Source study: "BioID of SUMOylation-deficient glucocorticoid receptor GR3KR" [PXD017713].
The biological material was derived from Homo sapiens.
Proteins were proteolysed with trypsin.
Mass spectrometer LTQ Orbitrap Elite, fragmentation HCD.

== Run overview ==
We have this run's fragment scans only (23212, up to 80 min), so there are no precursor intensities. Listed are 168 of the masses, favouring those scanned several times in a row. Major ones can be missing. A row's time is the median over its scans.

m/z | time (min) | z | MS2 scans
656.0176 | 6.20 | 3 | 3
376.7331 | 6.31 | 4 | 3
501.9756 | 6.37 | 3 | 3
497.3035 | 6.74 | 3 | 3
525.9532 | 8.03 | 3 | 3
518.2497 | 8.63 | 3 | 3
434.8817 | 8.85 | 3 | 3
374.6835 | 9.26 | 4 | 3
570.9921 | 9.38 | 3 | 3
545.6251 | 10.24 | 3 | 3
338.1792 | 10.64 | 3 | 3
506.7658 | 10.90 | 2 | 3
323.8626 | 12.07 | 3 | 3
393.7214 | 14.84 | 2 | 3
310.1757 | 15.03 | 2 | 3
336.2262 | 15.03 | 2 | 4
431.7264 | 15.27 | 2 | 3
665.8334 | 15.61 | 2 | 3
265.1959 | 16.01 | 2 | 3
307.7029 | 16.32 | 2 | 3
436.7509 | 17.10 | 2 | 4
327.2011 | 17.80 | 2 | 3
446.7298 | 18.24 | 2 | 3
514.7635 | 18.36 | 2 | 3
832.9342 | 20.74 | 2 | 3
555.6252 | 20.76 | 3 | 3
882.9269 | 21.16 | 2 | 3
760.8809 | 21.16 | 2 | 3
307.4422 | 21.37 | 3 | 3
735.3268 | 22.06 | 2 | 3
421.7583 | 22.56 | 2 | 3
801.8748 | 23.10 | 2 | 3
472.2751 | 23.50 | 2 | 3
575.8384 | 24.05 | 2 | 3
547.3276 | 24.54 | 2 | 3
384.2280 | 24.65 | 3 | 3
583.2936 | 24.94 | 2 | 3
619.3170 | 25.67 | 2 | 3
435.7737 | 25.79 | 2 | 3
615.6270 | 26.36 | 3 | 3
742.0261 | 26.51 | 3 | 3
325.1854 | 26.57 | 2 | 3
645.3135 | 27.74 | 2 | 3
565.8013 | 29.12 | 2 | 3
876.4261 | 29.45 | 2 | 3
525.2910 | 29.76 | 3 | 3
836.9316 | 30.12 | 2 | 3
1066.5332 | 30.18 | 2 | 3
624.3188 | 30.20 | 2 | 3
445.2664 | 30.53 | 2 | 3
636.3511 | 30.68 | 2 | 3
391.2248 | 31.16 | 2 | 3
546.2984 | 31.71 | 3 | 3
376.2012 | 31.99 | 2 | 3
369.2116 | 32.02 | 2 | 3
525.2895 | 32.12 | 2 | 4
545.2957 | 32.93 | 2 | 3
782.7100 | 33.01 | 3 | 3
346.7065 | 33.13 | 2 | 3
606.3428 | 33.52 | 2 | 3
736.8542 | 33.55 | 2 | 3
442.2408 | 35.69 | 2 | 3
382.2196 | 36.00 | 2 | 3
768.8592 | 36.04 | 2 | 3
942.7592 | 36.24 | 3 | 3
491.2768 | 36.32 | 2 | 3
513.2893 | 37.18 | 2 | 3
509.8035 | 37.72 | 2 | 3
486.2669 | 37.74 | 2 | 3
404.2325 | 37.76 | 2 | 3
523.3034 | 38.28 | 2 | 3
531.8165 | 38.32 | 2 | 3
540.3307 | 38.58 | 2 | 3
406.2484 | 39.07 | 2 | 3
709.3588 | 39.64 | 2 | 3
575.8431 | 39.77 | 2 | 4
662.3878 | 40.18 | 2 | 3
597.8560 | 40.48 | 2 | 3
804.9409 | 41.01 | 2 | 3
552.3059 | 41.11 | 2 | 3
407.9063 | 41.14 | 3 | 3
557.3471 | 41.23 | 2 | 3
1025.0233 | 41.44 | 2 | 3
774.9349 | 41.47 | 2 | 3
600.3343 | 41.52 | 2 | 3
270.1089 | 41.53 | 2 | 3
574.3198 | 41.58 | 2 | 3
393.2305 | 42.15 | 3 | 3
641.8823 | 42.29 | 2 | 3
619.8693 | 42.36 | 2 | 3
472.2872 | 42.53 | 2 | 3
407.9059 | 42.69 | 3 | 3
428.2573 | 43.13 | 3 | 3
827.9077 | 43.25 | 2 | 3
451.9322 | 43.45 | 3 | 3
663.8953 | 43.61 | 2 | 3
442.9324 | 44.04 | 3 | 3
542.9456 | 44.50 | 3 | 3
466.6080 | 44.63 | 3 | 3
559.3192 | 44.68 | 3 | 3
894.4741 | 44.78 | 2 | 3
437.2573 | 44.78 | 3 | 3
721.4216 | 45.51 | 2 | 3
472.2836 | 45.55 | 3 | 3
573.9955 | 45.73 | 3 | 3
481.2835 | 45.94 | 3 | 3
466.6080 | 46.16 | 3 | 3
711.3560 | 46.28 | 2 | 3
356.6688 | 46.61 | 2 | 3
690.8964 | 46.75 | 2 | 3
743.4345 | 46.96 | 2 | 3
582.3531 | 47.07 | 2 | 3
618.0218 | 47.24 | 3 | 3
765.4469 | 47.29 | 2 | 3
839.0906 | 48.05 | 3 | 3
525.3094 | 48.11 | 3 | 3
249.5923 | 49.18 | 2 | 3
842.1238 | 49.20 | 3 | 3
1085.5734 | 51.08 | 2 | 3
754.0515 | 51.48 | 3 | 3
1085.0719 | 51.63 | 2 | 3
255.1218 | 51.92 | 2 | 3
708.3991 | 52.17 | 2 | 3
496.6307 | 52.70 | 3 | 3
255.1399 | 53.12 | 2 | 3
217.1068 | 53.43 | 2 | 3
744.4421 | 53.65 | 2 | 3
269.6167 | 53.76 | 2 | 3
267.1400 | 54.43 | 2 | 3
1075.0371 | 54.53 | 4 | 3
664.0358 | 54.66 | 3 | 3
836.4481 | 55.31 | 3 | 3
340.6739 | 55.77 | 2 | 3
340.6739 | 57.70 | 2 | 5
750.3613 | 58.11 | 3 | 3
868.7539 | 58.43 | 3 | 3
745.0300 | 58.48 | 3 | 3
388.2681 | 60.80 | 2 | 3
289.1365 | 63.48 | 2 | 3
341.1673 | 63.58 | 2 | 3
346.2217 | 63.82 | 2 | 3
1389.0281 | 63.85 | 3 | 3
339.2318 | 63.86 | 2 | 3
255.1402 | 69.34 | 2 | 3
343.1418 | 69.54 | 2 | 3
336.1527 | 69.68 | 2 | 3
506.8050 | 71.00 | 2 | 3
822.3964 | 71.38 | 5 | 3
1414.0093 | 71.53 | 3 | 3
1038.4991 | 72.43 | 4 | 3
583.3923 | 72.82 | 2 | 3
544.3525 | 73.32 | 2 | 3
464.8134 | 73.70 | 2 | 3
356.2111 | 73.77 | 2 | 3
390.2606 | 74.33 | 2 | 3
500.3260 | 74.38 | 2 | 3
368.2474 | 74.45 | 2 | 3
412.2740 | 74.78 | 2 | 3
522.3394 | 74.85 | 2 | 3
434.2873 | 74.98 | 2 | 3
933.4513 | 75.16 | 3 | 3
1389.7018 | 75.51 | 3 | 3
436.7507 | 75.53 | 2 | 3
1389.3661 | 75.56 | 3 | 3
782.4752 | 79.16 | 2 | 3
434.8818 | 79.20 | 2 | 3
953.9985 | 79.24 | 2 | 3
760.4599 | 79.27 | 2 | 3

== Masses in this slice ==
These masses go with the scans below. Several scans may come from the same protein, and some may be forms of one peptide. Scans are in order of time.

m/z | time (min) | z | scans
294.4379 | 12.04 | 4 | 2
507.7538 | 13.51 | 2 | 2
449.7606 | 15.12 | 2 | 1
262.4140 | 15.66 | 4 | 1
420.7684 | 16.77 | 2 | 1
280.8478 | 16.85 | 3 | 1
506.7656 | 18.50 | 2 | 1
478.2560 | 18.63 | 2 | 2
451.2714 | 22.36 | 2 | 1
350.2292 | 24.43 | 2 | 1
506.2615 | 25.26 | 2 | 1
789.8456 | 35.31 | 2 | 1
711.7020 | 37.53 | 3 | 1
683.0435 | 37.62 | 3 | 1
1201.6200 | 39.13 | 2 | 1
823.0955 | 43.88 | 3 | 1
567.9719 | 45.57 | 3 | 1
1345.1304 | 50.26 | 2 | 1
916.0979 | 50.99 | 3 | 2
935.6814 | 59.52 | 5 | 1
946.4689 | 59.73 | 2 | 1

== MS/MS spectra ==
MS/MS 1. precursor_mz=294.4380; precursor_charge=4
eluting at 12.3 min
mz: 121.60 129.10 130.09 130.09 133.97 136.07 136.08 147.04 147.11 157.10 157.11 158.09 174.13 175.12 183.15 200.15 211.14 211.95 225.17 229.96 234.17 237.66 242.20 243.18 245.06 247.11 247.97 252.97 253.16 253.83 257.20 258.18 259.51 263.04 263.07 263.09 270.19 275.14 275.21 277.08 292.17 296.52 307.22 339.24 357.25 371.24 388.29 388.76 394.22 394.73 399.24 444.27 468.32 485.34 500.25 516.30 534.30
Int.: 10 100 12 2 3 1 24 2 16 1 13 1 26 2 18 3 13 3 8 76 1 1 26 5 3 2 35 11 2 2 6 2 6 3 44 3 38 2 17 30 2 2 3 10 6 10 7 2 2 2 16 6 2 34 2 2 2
Fragment ions: 147.11 is y(1) +K; 275.21 is y(2) +K; 388.29 is y(3) +I; 485.34 is y(4) +P; 243.18 is y(4)++; 307.22 is y(5)++ +K; 388.76 is y(6)++ +Y; 259.51 is y(6)+++; 270.19 is b(2) +RL; 399.24 is b(3) +E; 394.22 is b(6)++ +YKP; 129.10 is y(1)-H2O; 130.09 is y(1)-NH3; 257.20 is y(2)-H2O; 258.18 is y(2)-NH3; 468.32 is y(4)-NH3; 444.27 is y(7)-H2O++; 253.16 is b(2)-NH3; 242.20 is a(2); 371.24 is a(3); 339.24 is internal-KPI; 136.08 is immonium Y
Shortlist:
- RLEYKPIKK | almost certain
Source protein: Pyruvate carboxylase, mitochondrial (PC, P11498)

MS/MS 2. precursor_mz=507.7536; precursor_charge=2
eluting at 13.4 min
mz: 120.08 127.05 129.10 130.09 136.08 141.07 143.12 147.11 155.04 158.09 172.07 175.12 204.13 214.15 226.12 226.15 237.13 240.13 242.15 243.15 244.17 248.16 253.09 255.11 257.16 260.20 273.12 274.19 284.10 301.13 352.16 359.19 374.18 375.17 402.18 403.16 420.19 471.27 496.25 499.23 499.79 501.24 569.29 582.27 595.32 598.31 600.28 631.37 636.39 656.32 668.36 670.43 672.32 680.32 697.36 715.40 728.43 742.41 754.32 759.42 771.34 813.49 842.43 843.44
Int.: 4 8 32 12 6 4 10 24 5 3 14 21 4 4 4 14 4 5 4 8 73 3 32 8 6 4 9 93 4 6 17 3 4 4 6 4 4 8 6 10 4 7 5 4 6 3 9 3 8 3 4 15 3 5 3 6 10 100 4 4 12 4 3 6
Fragment ions: 147.11 is y(1) +K; 244.17 is y(2) +P; 359.19 is y(3) +D; 496.25 is y(4) +H; 595.32 is y(5) +V; 843.44 is y(7) +TF; 172.07 is b(2) +GN; 273.12 is b(3) +T; 420.19 is b(4) +F; 656.32 is b(6) +VH; 771.34 is b(7) +D; 129.10 is y(1)-H2O; 130.09 is y(1)-NH3; 226.15 is y(2)-H2O; 155.04 is b(2)-NH3; 255.11 is b(3)-H2O; 402.18 is b(4)-H2O; 403.16 is b(4)-NH3; 501.24 is b(5)-H2O; 754.32 is b(7)-NH3; 352.16 is internal-VHD; 499.23 is internal-FVHD; 120.08 is immonium F
Shortlist:
- GNTFVHDPK | almost certain
Source protein: DNA repair protein RAD50 (RAD50, Q92878)

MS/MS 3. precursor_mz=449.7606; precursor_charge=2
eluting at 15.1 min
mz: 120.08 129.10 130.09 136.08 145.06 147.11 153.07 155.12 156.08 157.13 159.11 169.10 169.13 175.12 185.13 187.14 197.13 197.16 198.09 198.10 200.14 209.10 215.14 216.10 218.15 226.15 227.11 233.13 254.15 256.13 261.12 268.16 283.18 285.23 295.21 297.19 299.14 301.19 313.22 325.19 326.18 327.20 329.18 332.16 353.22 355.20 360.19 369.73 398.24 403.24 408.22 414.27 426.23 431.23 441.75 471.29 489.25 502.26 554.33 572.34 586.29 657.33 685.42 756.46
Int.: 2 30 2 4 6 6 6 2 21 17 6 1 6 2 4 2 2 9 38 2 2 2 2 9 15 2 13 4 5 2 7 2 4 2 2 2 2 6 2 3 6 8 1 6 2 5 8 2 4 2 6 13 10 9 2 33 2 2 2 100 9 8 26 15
Fragment ions: 156.08 is y(1) +H; 227.11 is y(2) +A; 326.18 is y(3) +V; 489.25 is y(4) +Y; 586.29 is y(5) +P; 657.33 is y(6) +A; 313.22 is b(3) +KIA; 209.10 is y(2)-H2O; 295.21 is b(3)-H2O; 197.13 is b(4)-NH3++; 285.23 is a(3); 136.08 is immonium Y
Shortlist:
- KIAPYVAH | highly likely
Source protein: Pyruvate carboxylase, mitochondrial (PC, P11498)

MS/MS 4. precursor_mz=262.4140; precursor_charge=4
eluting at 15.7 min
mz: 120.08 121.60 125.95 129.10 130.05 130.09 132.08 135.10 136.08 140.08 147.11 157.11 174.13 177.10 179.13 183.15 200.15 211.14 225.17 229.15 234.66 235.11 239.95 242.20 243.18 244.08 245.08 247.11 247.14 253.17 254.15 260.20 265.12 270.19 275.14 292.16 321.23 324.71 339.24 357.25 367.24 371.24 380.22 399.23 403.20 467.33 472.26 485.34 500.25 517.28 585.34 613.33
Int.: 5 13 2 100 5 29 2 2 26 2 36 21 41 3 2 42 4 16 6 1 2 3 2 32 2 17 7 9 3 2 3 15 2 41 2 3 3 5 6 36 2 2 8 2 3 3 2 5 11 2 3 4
Compared with scan 1, the neutral mass is about 128.10 Da lighter. Recurring here: that scan's b(2), b(3) and y(1). Moved by the same mass, divided by the ion's charge: scan 1's y(3) to 260.20 (y(2) here), y(4) to 357.25 (y(3) here), y(4)++ to 179.13 (y(3)++ here), y(5)++ to 243.18 (y(4)++ here), y(6)++ to 324.71 (y(5)++ here).
Fragment ions: 147.11 is y(1) +K; 260.20 is y(2) +I; 357.25 is y(3) +P; 179.13 is y(3)++; 485.34 is y(4) +K; 243.18 is y(4)++; 324.71 is y(5)++ +Y; 270.19 is b(2) +RL; 399.23 is b(3) +E; 129.10 is y(1)-H2O; 130.09 is y(1)-NH3; 339.24 is y(3)-H2O; 467.33 is y(4)-H2O; 234.66 is y(4)-NH3++; 380.22 is y(6)-H2O++; 253.17 is b(2)-NH3; 242.20 is a(2); 371.24 is a(3); 183.15 is internal-PI-CO; 211.14 is internal-PI; 292.16 is internal-YK; 136.08 is immonium Y
Shortlist:
- RLEYKPIK | almost certain
Source protein: Pyruvate carboxylase, mitochondrial (PC, P11498)

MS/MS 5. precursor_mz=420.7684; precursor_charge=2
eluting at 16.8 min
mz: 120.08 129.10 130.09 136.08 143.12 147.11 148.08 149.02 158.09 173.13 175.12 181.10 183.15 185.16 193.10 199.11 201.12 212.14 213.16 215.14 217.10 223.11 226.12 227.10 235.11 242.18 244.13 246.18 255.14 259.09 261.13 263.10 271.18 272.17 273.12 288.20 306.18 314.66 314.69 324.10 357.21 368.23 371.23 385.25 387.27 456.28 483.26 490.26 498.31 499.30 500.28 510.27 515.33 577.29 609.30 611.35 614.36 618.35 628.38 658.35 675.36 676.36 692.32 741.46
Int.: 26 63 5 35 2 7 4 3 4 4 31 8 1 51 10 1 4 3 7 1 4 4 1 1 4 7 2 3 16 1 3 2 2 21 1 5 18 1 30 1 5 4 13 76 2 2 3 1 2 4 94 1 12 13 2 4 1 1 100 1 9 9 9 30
Fragment ions: 175.12 is y(1) +R; 272.17 is y(2) +P; 385.25 is y(3) +L; 500.28 is y(4) +D; 628.38 is y(5) +K; 314.69 is y(5)++; 741.46 is y(6) +L; 371.23 is y(6)++; 213.16 is b(2) +VL; 456.28 is b(4) +KD; 158.09 is y(1)-NH3; 255.14 is y(2)-NH3; 368.23 is y(3)-NH3; 483.26 is y(4)-NH3; 611.35 is y(5)-NH3; 306.18 is y(5)-NH3++; 185.16 is a(2); 242.18 is internal-LK; 244.13 is internal-KD; 357.21 is internal-LKD
Shortlist:
- VLKDLPR | almost certain
Source protein: Pyruvate carboxylase, mitochondrial (PC, P11498)

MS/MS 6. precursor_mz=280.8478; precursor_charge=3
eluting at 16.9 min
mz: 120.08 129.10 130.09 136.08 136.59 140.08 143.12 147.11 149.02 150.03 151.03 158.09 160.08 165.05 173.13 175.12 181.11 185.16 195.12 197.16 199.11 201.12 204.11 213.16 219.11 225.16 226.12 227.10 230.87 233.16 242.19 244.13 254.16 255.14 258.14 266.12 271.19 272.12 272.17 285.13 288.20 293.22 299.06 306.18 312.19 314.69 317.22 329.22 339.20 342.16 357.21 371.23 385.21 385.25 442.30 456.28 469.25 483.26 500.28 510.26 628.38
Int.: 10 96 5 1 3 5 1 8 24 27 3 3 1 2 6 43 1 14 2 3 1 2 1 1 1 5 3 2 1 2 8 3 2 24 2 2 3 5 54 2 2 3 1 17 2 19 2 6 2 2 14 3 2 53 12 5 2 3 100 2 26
Same neutral mass as scan 5, at another charge and at about the same time. Shared peaks include that scan's b(4), y(1), y(2), y(3), y(4), y(5), y(5)++ and y(6)++.
Fragment ions: 175.12 is y(1) +R; 272.17 is y(2) +P; 136.59 is y(2)++; 385.25 is y(3) +L; 500.28 is y(4) +D; 628.38 is y(5) +K; 314.69 is y(5)++; 371.23 is y(6)++ +L; 213.16 is b(2) +VL; 456.28 is b(4) +KD; 158.09 is y(1)-NH3; 254.16 is y(2)-H2O; 255.14 is y(2)-NH3; 483.26 is y(4)-NH3; 306.18 is y(5)-NH3++; 185.16 is a(2); 242.19 is internal-LK; 244.13 is internal-KD; 357.21 is internal-LKD
Shortlist:
- VLKDLPR | almost certain
Source protein: Pyruvate carboxylase, mitochondrial (PC, P11498)

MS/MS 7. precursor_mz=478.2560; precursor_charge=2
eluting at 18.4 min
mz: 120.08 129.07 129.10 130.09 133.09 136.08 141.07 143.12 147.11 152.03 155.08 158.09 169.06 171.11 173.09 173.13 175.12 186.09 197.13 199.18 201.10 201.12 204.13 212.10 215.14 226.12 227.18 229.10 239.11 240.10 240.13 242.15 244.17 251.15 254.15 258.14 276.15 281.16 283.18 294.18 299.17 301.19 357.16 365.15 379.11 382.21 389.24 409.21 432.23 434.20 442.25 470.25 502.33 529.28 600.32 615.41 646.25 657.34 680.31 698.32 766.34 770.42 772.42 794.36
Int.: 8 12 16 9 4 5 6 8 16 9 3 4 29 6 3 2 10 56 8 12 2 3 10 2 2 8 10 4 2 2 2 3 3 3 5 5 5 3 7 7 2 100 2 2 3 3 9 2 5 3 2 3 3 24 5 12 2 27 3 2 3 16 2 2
Fragment ions: 147.11 is y(1) +K; 204.13 is y(2) +G; 301.19 is y(3) +P; 432.23 is y(4) +M; 529.28 is y(5) +P; 600.32 is y(6) +A; 657.34 is y(7) +G; 770.42 is y(8) +I; 186.09 is b(2) +GQ; 299.17 is b(3) +I; 129.10 is y(1)-H2O; 130.09 is y(1)-NH3; 283.18 is y(3)-H2O; 169.06 is b(2)-NH3; 281.16 is b(3)-H2O; 158.09 is a(2); 129.07 is internal-GA; 143.12 is internal-IG-CO; 155.08 is internal-PG; 171.11 is internal-IG; 201.10 is internal-PM-CO; 226.12 is internal-GAP; 229.10 is internal-PM; 242.15 is internal-QI; 357.16 is internal-GAPM
Shortlist:
- GQIGAPMPGK | almost certain
Source protein: Pyruvate carboxylase, mitochondrial (PC, P11498)

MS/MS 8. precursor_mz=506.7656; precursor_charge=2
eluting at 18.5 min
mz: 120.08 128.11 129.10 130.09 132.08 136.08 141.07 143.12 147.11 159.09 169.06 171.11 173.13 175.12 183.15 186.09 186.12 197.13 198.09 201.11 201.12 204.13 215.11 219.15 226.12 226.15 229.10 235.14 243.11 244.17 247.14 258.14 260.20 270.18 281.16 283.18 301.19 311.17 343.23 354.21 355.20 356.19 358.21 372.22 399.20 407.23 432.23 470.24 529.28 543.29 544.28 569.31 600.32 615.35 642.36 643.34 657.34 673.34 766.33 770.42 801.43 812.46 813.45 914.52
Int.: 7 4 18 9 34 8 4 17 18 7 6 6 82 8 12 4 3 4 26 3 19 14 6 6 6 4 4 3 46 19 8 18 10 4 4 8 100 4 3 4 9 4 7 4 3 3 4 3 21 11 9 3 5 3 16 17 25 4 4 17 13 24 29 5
Against scan 7, this peptide measures about 57.02 Da heavier. Recurring here: scan 7's y(1), y(2), y(3), y(4), y(5), y(6), y(7) and y(8). Moved by the same mass: that scan's b(2) to 243.11, b(3) to 356.19.
Fragment ions: 147.11 is y(1) +K; 204.13 is y(2) +G; 301.19 is y(3) +P; 432.23 is y(4) +M; 529.28 is y(5) +P; 600.32 is y(6) +A; 657.34 is y(7) +G; 770.42 is y(8) +I; 243.11 is b(2) +(+57.02)-GQ; 356.19 is b(3) +I; 129.10 is y(1)-H2O; 130.09 is y(1)-NH3; 186.12 is y(2)-H2O; 283.18 is y(3)-H2O; 215.11 is a(2); 226.12 is internal-GAP
Shortlist:
- (+57.02)-GQIGAPMPGK | more likely than not
Source protein: Pyruvate carboxylase, mitochondrial (PC, P11498), if the peptide is right

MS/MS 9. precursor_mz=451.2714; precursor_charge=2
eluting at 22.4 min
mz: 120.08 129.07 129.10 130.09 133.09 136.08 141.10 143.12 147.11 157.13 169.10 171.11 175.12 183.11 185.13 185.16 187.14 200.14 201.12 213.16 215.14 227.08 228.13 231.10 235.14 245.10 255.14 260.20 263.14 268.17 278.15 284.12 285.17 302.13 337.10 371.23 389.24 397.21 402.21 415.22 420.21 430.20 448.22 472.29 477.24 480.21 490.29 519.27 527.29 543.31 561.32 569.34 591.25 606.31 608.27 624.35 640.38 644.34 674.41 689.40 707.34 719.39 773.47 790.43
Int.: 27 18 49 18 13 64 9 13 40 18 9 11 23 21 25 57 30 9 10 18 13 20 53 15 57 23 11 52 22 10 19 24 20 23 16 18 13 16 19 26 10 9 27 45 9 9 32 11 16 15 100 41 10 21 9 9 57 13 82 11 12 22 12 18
Fragment ions: 147.11 is y(1) +K; 260.20 is y(2) +L; 389.24 is y(3) +E; 490.29 is y(4) +T; 561.32 is y(5) +A; 674.41 is y(6) +I; 773.47 is y(7) +V; 129.07 is b(2) +GA; 228.13 is b(3) +V; 129.10 is y(1)-H2O; 130.09 is y(1)-NH3; 371.23 is y(3)-H2O; 543.31 is y(5)-H2O; 200.14 is a(3); 284.12 is internal-ATE-H2O; 302.13 is internal-ATE; 415.22 is internal-IATE
Shortlist:
- GAVIATELK | almost certain
Source protein: Eukaryotic translation initiation factor 3 subunit D (EIF3D, O15371)
Probable co-eluting peptide: KFGDPVVQSDMK [z=3] - 278.15 is y(2); 448.22 is b(4); 480.21 is y(4); 608.27 is y(5); 644.34 is b(6); 707.34 is y(6)

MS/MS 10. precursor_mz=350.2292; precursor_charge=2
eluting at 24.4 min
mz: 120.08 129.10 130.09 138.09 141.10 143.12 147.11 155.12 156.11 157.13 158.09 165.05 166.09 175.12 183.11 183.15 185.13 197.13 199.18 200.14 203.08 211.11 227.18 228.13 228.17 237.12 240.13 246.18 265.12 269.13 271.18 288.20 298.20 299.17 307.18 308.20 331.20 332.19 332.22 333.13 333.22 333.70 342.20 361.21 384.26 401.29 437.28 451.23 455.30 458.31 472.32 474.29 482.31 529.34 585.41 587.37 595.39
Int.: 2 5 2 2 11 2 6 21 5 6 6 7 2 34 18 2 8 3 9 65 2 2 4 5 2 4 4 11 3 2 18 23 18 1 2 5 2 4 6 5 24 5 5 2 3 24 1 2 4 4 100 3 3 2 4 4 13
Fragment ions: 175.12 is y(1) +R; 288.20 is y(2) +L; 401.29 is y(3) +L; 472.32 is y(4) +A; 529.34 is y(5) +G; 228.13 is b(3) +VAG; 299.17 is b(4) +A; 158.09 is y(1)-NH3; 271.18 is y(2)-NH3; 384.26 is y(3)-NH3; 455.30 is y(4)-NH3; 143.12 is a(2); 200.14 is a(3); 157.13 is internal-AL-CO; 185.13 is internal-AL; 199.18 is internal-LL-CO; 227.18 is internal-LL
Shortlist:
- VAGALLR | highly likely
Source protein: Fanconi anemia group I protein (FANCI, Q9NVI1)

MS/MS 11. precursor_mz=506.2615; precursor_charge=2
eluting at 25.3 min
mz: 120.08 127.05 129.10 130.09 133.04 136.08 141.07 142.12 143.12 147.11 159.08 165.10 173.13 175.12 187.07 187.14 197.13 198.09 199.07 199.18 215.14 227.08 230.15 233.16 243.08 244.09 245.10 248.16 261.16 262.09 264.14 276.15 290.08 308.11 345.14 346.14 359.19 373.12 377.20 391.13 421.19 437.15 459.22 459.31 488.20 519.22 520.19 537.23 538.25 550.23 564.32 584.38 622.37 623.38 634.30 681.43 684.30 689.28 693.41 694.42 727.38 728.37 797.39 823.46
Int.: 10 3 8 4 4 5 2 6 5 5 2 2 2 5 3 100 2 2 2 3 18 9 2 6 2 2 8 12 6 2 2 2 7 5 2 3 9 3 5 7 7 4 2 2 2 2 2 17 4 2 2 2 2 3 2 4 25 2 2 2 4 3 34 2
Fragment ions: 147.11 is y(1) +K; 248.16 is y(2) +T; 377.20 is y(3) +E; 537.23 is y(4) +C(+57.02); 684.30 is y(5) +F; 797.39 is y(6) +I; 215.14 is b(2) +TI; 129.10 is y(1)-H2O; 130.09 is y(1)-NH3; 230.15 is y(2)-H2O; 359.19 is y(3)-H2O; 519.22 is y(4)-H2O; 197.13 is b(2)-H2O; 187.14 is a(2); 233.16 is internal-IF-CO; 261.16 is internal-IF; 262.09 is internal-C(+57.02)E-CO; 290.08 is internal-C(+57.02)E; 308.11 is internal-FC(+57.02); 373.12 is internal-C(+57.02)ET-H2O; 391.13 is internal-C(+57.02)ET; 421.19 is internal-IFC(+57.02); 437.15 is internal-FC(+57.02)E; 550.23 is internal-IFC(+57.02)E; 120.08 is immonium F; 133.04 is immonium C(cam)
Shortlist:
- TIIFC(+57.02)ETK | almost certain
Source protein: Nucleolar RNA helicase 2 (DDX21, Q9NR30)

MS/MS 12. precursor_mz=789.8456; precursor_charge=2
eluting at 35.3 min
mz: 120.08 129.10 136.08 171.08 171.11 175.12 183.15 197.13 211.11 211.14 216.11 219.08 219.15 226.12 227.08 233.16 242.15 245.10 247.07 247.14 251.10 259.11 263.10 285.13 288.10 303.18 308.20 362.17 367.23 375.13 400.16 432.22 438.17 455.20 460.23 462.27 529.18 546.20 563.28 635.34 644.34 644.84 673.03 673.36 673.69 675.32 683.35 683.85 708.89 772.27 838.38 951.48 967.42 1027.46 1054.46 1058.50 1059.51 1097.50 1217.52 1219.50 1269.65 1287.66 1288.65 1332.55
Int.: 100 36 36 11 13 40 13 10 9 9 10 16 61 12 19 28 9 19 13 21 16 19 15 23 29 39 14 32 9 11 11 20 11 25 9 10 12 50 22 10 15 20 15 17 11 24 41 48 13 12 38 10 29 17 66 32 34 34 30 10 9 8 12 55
Fragment ions: 175.12 is y(1) +R; 303.18 is y(3) +GA; 675.32 is y(5) +WE(+57.02); 838.38 is y(6) +Y; 967.42 is y(7) +E; 1054.46 is y(8) +S; 1217.52 is y(9) +Y; 1332.55 is y(10) +D; 247.14 is b(2) +VF; 362.17 is b(3) +D; 219.15 is a(2); 120.08 is immonium F; 136.08 is immonium Y
Shortlist:
- VFDYSEYWE(+57.02)GAR | about even
Source protein: Pyruvate carboxylase, mitochondrial (PC, P11498), if the peptide is right

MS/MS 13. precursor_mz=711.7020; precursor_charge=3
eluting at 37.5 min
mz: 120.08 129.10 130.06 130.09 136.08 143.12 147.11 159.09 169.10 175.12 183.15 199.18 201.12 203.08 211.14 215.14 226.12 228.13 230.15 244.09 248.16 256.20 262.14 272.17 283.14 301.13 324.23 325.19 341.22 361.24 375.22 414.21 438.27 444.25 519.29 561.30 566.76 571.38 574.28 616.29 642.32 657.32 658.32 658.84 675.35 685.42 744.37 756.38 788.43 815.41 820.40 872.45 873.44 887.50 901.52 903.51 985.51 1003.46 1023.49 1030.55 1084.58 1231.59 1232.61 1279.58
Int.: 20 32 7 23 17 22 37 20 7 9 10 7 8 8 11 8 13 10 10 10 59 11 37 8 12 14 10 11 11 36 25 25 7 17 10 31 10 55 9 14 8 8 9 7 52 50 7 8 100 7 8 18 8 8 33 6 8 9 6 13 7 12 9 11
Fragment ions: 147.11 is y(1) +K; 375.22 is y(3) +EV; 561.30 is y(4) +W; 985.51 is b(9); 129.10 is y(1)-H2O; 130.09 is y(1)-NH3; 658.32 is y(5)-H2O; 658.84 is y(11)-NH3++; 159.09 is immonium W
Shortlist:
- SQKPRDSSVEVRSDWEVK at M+1 | about even
Source protein: Eukaryotic translation initiation factor 3 subunit D (EIF3D, O15371), if the peptide is right

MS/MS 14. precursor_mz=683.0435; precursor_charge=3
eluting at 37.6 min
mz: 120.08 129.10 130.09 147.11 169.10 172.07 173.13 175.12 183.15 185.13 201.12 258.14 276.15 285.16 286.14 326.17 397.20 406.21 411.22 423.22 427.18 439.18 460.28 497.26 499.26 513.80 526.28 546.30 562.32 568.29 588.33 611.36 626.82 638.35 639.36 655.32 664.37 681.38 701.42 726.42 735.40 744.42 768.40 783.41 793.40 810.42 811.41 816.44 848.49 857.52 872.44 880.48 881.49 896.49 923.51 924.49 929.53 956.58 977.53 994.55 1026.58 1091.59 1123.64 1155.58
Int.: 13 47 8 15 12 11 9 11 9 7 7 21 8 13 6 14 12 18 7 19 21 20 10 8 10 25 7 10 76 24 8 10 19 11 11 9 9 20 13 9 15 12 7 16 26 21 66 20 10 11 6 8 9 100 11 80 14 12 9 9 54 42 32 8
Fragment ions: 147.11 is y(1) +K; 276.15 is y(2) +E; 460.28 is y(4) +AL; 588.33 is y(5) +Q; 701.42 is y(6) +L; 816.44 is y(7) +D; 929.53 is y(8) +L; 1026.58 is y(9) +P; 513.80 is y(9)++; 1123.64 is y(10) +P; 562.32 is y(10)++; 881.49 is y(17)++; 286.14 is b(2) +(+57.02)-VE; 499.26 is b(4) +GR; 811.41 is b(8); 406.21 is b(8)++; 924.49 is b(9) +L; 130.09 is y(1)-NH3; 793.40 is b(8)-H2O; 397.20 is b(8)-H2O++; 129.10 is a(1); 258.14 is a(2); 783.41 is a(8); 896.49 is a(9); 173.13 is internal-SL-CO; 185.13 is internal-AL; 201.12 is internal-SL; 326.17 is internal-PLD; 423.22 is internal-PPLD; 638.35 is internal-PLDLQA; 664.37 is internal-PPLDLQ
Shortlist:
- (+57.02)-VEGRPGASLPPLDLQALEK | more likely than not
Source protein: Pyruvate carboxylase, mitochondrial (PC, P11498), if the peptide is right

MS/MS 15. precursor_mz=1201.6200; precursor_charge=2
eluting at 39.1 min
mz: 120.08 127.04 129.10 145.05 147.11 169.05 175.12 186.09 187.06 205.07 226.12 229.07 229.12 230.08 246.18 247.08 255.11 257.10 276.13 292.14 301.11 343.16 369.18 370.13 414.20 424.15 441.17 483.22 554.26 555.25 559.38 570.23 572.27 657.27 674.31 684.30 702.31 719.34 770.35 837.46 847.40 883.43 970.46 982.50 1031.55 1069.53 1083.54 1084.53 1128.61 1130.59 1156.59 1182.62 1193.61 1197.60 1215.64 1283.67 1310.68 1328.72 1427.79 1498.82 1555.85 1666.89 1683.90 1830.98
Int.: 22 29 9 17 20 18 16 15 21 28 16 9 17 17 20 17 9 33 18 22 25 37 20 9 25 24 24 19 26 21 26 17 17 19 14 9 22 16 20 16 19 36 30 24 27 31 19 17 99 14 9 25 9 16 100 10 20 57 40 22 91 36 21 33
Fragment ions: 147.11 is y(1) +K; 246.18 is y(2) +V; 559.38 is y(5) +SLL; 837.46 is y(7) +YD; 1031.55 is y(8) +H(+57.02); 1128.61 is y(9) +P; 1215.64 is y(10) +S; 1328.72 is y(11) +I; 1427.79 is y(12) +V; 1498.82 is y(13) +A; 1555.85 is y(14) +G; 1683.90 is y(15) +Q; 1830.98 is y(16) +F; 229.12 is b(2) +LD; 343.16 is b(3) +N; 414.20 is b(4) +A; 572.27 is b(6) +SA; 719.34 is b(7) +F; 129.10 is y(1)-H2O; 1666.89 is y(15)-NH3; 483.22 is b(5)-H2O; 554.26 is b(6)-H2O; 702.31 is b(7)-NH3; 186.09 is internal-NA; 230.08 is internal-DN; 276.13 is internal-FQ; 292.14 is internal-PH(+57.02); 301.11 is internal-DNA; 570.23 is internal-PH(+57.02)YD; 657.27 is internal-PH(+57.02)YDS; 770.35 is internal-PH(+57.02)YDSL; 120.08 is immonium F
Shortlist:
- LDNASAFQGAVISPH(+57.02)YDSLLVK | highly likely
Source protein: Pyruvate carboxylase, mitochondrial (PC, P11498)

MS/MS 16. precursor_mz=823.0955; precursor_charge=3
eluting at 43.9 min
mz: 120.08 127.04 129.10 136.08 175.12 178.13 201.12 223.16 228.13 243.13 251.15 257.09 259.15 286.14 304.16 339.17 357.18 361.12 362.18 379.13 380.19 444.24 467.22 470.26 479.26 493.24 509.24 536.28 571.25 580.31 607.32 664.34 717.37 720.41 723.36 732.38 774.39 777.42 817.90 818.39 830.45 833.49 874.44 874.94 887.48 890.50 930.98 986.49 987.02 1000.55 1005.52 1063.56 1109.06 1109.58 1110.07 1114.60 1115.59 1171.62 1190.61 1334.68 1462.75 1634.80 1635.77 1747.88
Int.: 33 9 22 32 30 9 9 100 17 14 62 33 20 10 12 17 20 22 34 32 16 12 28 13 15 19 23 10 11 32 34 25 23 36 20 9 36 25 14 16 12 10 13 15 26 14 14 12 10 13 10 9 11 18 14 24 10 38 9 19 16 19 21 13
Fragment ions: 175.12 is y(1) +R; 304.16 is y(2) +E; 467.22 is y(3) +Y; 580.31 is y(4) +L; 774.39 is y(5) +H(+57.02); 887.48 is y(6) +L; 444.24 is y(6)++; 1000.55 is y(7) +I; 1114.60 is y(8) +N; 1171.62 is y(9) +G; 1334.68 is y(10) +Y; 1462.75 is y(11) +Q; 1634.80 is y(13) +GD; 817.90 is y(13)++; 1747.88 is y(14) +L; 874.44 is y(14)++; 930.98 is y(15)++ +I; 1109.06 is y(18)++ +EVQ; 251.15 is b(2) +HI; 380.19 is b(3) +E; 479.26 is b(4) +V; 607.32 is b(5) +Q; 720.41 is b(6) +I; 833.49 is b(7) +L; 890.50 is b(8) +G; 723.36 is y(11)-NH3++; 986.49 is y(16)-NH3++; 362.18 is b(3)-H2O; 1115.59 is b(10)-H2O; 223.16 is a(2); 228.13 is internal-VQ; 243.13 is internal-IE; 286.14 is internal-LGD; 339.17 is internal-EVQ-H2O; 357.18 is internal-EVQ; 470.26 is internal-IEVQ; 136.08 is immonium Y; 874.94 is y(14)++ 13C
Shortlist:
- HIEVQILGDQYGNILH(+57.02)LYER | more likely than not
Source protein: Pyruvate carboxylase, mitochondrial (PC, P11498), if the peptide is right

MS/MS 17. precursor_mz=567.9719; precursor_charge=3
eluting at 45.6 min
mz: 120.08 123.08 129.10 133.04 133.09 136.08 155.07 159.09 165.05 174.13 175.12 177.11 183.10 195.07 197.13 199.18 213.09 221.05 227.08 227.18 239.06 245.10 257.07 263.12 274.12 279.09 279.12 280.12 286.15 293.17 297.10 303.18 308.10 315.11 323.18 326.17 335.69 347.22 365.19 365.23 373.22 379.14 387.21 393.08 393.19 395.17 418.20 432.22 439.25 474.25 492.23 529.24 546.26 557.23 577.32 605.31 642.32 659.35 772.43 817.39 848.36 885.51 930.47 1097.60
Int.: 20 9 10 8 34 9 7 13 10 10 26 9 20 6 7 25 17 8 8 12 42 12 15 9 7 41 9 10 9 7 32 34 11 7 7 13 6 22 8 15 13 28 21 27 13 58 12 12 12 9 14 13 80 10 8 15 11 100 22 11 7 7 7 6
Fragment ions: 175.12 is y(1) +R; 418.20 is y(3) +QD; 659.35 is y(5) +QL; 772.43 is y(6) +L; 885.51 is y(7) +L; 817.39 is b(7); 930.47 is b(8) +L; 642.32 is y(5)-NH3
Shortlist:
- EAM(+15.99)EARLLLQLQDR | more likely than not
- EAM(+15.99)EARLLLLQQDR | less likely
The peaks leave doubt about the order of one residue pair.
Source protein: Differentially expressed in FDCP 8 homolog (DEF8, Q6ZN54), if the peptide is right

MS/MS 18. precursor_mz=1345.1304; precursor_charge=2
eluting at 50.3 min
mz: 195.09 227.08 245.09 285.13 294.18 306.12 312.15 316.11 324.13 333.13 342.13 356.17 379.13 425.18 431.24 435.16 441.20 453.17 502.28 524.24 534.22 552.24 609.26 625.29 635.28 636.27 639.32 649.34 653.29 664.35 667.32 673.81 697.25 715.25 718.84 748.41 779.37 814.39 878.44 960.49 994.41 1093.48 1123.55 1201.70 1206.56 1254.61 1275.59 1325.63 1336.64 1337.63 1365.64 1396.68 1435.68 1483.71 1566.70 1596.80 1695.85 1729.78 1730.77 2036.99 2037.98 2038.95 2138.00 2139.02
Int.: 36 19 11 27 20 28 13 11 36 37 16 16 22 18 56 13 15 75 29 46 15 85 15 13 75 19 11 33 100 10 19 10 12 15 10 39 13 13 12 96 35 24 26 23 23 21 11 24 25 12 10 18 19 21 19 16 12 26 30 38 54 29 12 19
Fragment ions: 294.18 is y(2) +FK; 431.24 is y(3) +H; 502.28 is y(4) +A; 649.34 is y(5) +F; 748.41 is y(6) +V; 960.49 is y(8) +PD; 1123.55 is y(9) +Y; 1254.61 is y(10) +M; 1325.63 is y(11) +A; 1396.68 is y(12) +A; 1483.71 is y(13) +S; 1596.80 is y(14) +L; 1695.85 is y(15) +V; 2036.99 is y(18) +PED; 2138.00 is y(19) +T; 195.09 is b(2) +HG; 324.13 is b(3) +E; 453.17 is b(4) +E; 552.24 is b(5) +V; 653.29 is b(6) +T; 994.41 is b(9) +PED; 1093.48 is b(10) +V; 1206.56 is b(11) +L; 1435.68 is b(14) +SAA; 1566.70 is b(15) +M; 1729.78 is b(16) +Y; 306.12 is b(3)-H2O; 435.16 is b(4)-H2O; 534.22 is b(5)-H2O; 635.28 is b(6)-H2O; 1275.59 is b(12)-H2O; 673.81 is b(13)-H2O++; 425.18 is a(4); 524.24 is a(5); 625.29 is a(6); 285.13 is internal-HF; 312.15 is internal-PDV; 316.11 is internal-GEE; 342.13 is internal-PED; 356.17 is internal-FAH; 441.20 is internal-PEDV; 667.32 is internal-PDVFAH; 1730.77 is b(16) 13C; 2139.02 is y(19) 13C
Shortlist:
- HGEEVTPEDVLSAAMYPDVFAHFK | almost certain
Source protein: Pyruvate carboxylase, mitochondrial (PC, P11498)

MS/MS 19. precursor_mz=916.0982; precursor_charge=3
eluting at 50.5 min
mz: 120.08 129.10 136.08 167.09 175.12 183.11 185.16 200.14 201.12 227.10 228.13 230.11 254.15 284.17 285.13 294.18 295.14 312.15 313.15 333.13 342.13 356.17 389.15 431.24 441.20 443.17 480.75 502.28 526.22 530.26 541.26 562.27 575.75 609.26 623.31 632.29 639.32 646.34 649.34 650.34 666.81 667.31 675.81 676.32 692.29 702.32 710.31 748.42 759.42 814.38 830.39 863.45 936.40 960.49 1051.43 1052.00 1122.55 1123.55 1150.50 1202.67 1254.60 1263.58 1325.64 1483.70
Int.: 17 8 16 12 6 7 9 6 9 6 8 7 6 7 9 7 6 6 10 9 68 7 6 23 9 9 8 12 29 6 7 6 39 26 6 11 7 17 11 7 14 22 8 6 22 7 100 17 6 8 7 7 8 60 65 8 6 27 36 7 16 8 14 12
Fragment ions: 294.18 is y(2) +FK; 431.24 is y(3) +H; 502.28 is y(4) +A; 649.34 is y(5) +F; 748.42 is y(6) +V; 863.45 is y(7) +D; 960.49 is y(8) +P; 480.75 is y(8)++; 1123.55 is y(9) +Y; 1254.60 is y(10) +M; 1325.64 is y(11) +A; 1483.70 is y(13) +SA; 609.26 is b(5); 710.31 is b(6) +T; 936.40 is b(8) +PE; 1051.43 is b(9) +D; 526.22 is b(9)++; 1150.50 is b(10) +V; 575.75 is b(10)++; 1263.58 is b(11) +L; 632.29 is b(11)++; 675.81 is b(12)++ +S; 129.10 is y(1)-H2O; 692.29 is b(6)-H2O; 666.81 is b(12)-H2O++; 702.32 is b(13)-H2O++; 167.09 is a(1); 183.11 is internal-VT-H2O; 201.12 is internal-VT; 227.10 is internal-PE; 230.11 is internal-SAA; 285.13 is internal-HF; 312.15 is internal-PDV; 342.13 is internal-PED; 356.17 is internal-FAH; 441.20 is internal-PEDV; 443.17 is internal-TPED; 530.26 is internal-PDVFA; 667.31 is internal-PDVFAH; 120.08 is immonium F; 136.08 is immonium Y
Shortlist:
- H(+57.02)GEEVTPEDVLSAAMYPDVFAHFK | about even
- (+57.02)-HGEEVTPEDVLSAAMYPDVFAHFK | less likely
The peaks do not settle the modification site.
Source protein: Pyruvate carboxylase, mitochondrial (PC, P11498), if the peptide is right

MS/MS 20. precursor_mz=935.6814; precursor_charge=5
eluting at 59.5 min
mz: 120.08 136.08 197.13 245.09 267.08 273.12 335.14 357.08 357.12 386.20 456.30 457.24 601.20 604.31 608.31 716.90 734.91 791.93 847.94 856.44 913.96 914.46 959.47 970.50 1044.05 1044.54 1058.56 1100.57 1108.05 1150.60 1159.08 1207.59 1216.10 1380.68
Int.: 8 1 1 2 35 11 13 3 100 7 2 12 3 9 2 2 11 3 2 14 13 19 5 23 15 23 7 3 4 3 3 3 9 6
Fragment ions: 734.91 is y(12)++; 791.93 is y(13)++ +N; 856.44 is y(14)++ +E; 913.96 is y(15)++ +D; 970.50 is y(16)++ +I; 1044.05 is y(17)++ +F; 1108.05 is y(18)++ +Q; 1216.10 is y(20)++ +DT; 273.12 is b(2) +(+57.02)-TN; 386.20 is b(3) +I; 457.24 is b(4) +A; 604.31 is b(5) +F; 1058.56 is b(9); 847.94 is y(14)-NH3++; 1207.59 is y(20)-NH3++; 120.08 is immonium F; 914.46 is y(15)++ 13C
Shortlist:
- (+57.02)-TNIAFLQNVLNNQQFLAGTVDTQFIDENPELFQLRPAQNR | about even
Source protein: Pyruvate carboxylase, mitochondrial (PC, P11498), if the peptide is right

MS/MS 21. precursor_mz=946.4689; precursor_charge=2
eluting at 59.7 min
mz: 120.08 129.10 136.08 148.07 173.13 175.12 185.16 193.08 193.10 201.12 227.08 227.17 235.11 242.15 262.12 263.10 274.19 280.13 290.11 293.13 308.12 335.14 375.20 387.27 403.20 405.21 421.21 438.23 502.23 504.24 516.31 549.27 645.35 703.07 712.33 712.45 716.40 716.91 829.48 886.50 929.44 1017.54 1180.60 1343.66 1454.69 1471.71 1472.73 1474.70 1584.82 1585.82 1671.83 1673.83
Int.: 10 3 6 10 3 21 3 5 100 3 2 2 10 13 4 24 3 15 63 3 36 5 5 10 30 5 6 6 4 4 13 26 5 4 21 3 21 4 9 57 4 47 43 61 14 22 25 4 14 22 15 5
Fragment ions: 175.12 is y(1) +R; 274.19 is y(2) +V; 387.27 is y(3) +L; 516.31 is y(4) +E; 645.35 is y(5) +E; 716.40 is y(6) +A; 829.48 is y(7) +L; 886.50 is y(8) +G; 1017.54 is y(9) +M; 1180.60 is y(10) +Y; 1343.66 is y(11) +Y; 1471.71 is y(12) +Q; 1584.82 is y(13) +L; 1671.83 is y(14) +S; 308.12 is b(2) +(+57.02)-YS; 421.21 is b(3) +L; 549.27 is b(4) +Q; 712.33 is b(5) +Y; 1454.69 is y(12)-NH3; 290.11 is b(2)-H2O; 403.20 is b(3)-H2O; 193.10 is a(1); 280.13 is a(2); 173.13 is internal-SL-CO; 201.12 is internal-SL; 242.15 is internal-LQ; 405.21 is internal-LQY; 136.08 is immonium Y; 1585.82 is y(13) 13C
Shortlist:
- (+57.02)-YSLQYYMGLAEELVR | highly likely
Source protein: Pyruvate carboxylase, mitochondrial (PC, P11498)

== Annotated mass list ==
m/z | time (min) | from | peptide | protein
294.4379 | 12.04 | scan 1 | RLEYKPIKK | PC
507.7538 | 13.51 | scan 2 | GNTFVHDPK | RAD50
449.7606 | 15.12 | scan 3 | KIAPYVAH | PC
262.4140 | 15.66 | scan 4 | RLEYKPIK | PC
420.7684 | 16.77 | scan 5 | VLKDLPR | PC
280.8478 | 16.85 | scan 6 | VLKDLPR | PC
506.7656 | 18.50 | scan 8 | (+57.02)-GQIGAPMPGK (uncertain) | PC, if the peptide is right
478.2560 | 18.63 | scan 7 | GQIGAPMPGK | PC
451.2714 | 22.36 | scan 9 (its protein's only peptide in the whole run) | GAVIATELK | EIF3D (rests on one peptide)
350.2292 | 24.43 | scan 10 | VAGALLR | FANCI
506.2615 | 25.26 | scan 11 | TIIFC(+57.02)ETK | DDX21
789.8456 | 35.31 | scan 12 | VFDYSEYWE(+57.02)GAR (only a guess) | PC, if the peptide is right
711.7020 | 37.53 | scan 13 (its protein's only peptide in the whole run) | SQKPRDSSVEVRSDWEVK at M+1 (uncertain) | EIF3D, if the peptide is right (rests on one peptide)
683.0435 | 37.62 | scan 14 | (+57.02)-VEGRPGASLPPLDLQALEK (uncertain) | PC, if the peptide is right
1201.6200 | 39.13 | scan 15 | LDNASAFQGAVISPH(+57.02)YDSLLVK | PC
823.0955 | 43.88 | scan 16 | HIEVQILGDQYGNILH(+57.02)LYER (uncertain) | PC, if the peptide is right
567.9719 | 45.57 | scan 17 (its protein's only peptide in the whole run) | EAM(+15.99)EARLLLQLQDR (uncertain) | DEF8, if the peptide is right (rests on one peptide)
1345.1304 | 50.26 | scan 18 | HGEEVTPEDVLSAAMYPDVFAHFK | PC
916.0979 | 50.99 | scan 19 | H(+57.02)GEEVTPEDVLSAAMYPDVFAHFK (only a guess) | PC, if the peptide is right
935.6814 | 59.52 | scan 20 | (+57.02)-TNIAFLQNVLNNQQFLAGTVDTQFIDENPELFQLRPAQNR (only a guess) | PC, if the peptide is right
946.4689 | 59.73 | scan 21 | (+57.02)-YSLQYYMGLAEELVR | PC

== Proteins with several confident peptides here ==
- Scans 1, 3, 4, 5, 6, 7, 15, 18 and 21: 8 peptides of Pyruvate carboxylase, mitochondrial (PC, P11498). These scans cover residues 31-39, 407-428, 589-596, 718-732, 967-973, 998-1021 and 1110-1119 of its 1178 residues. Scans 8, 12, 14, 16, 19 and 20 may belong here too.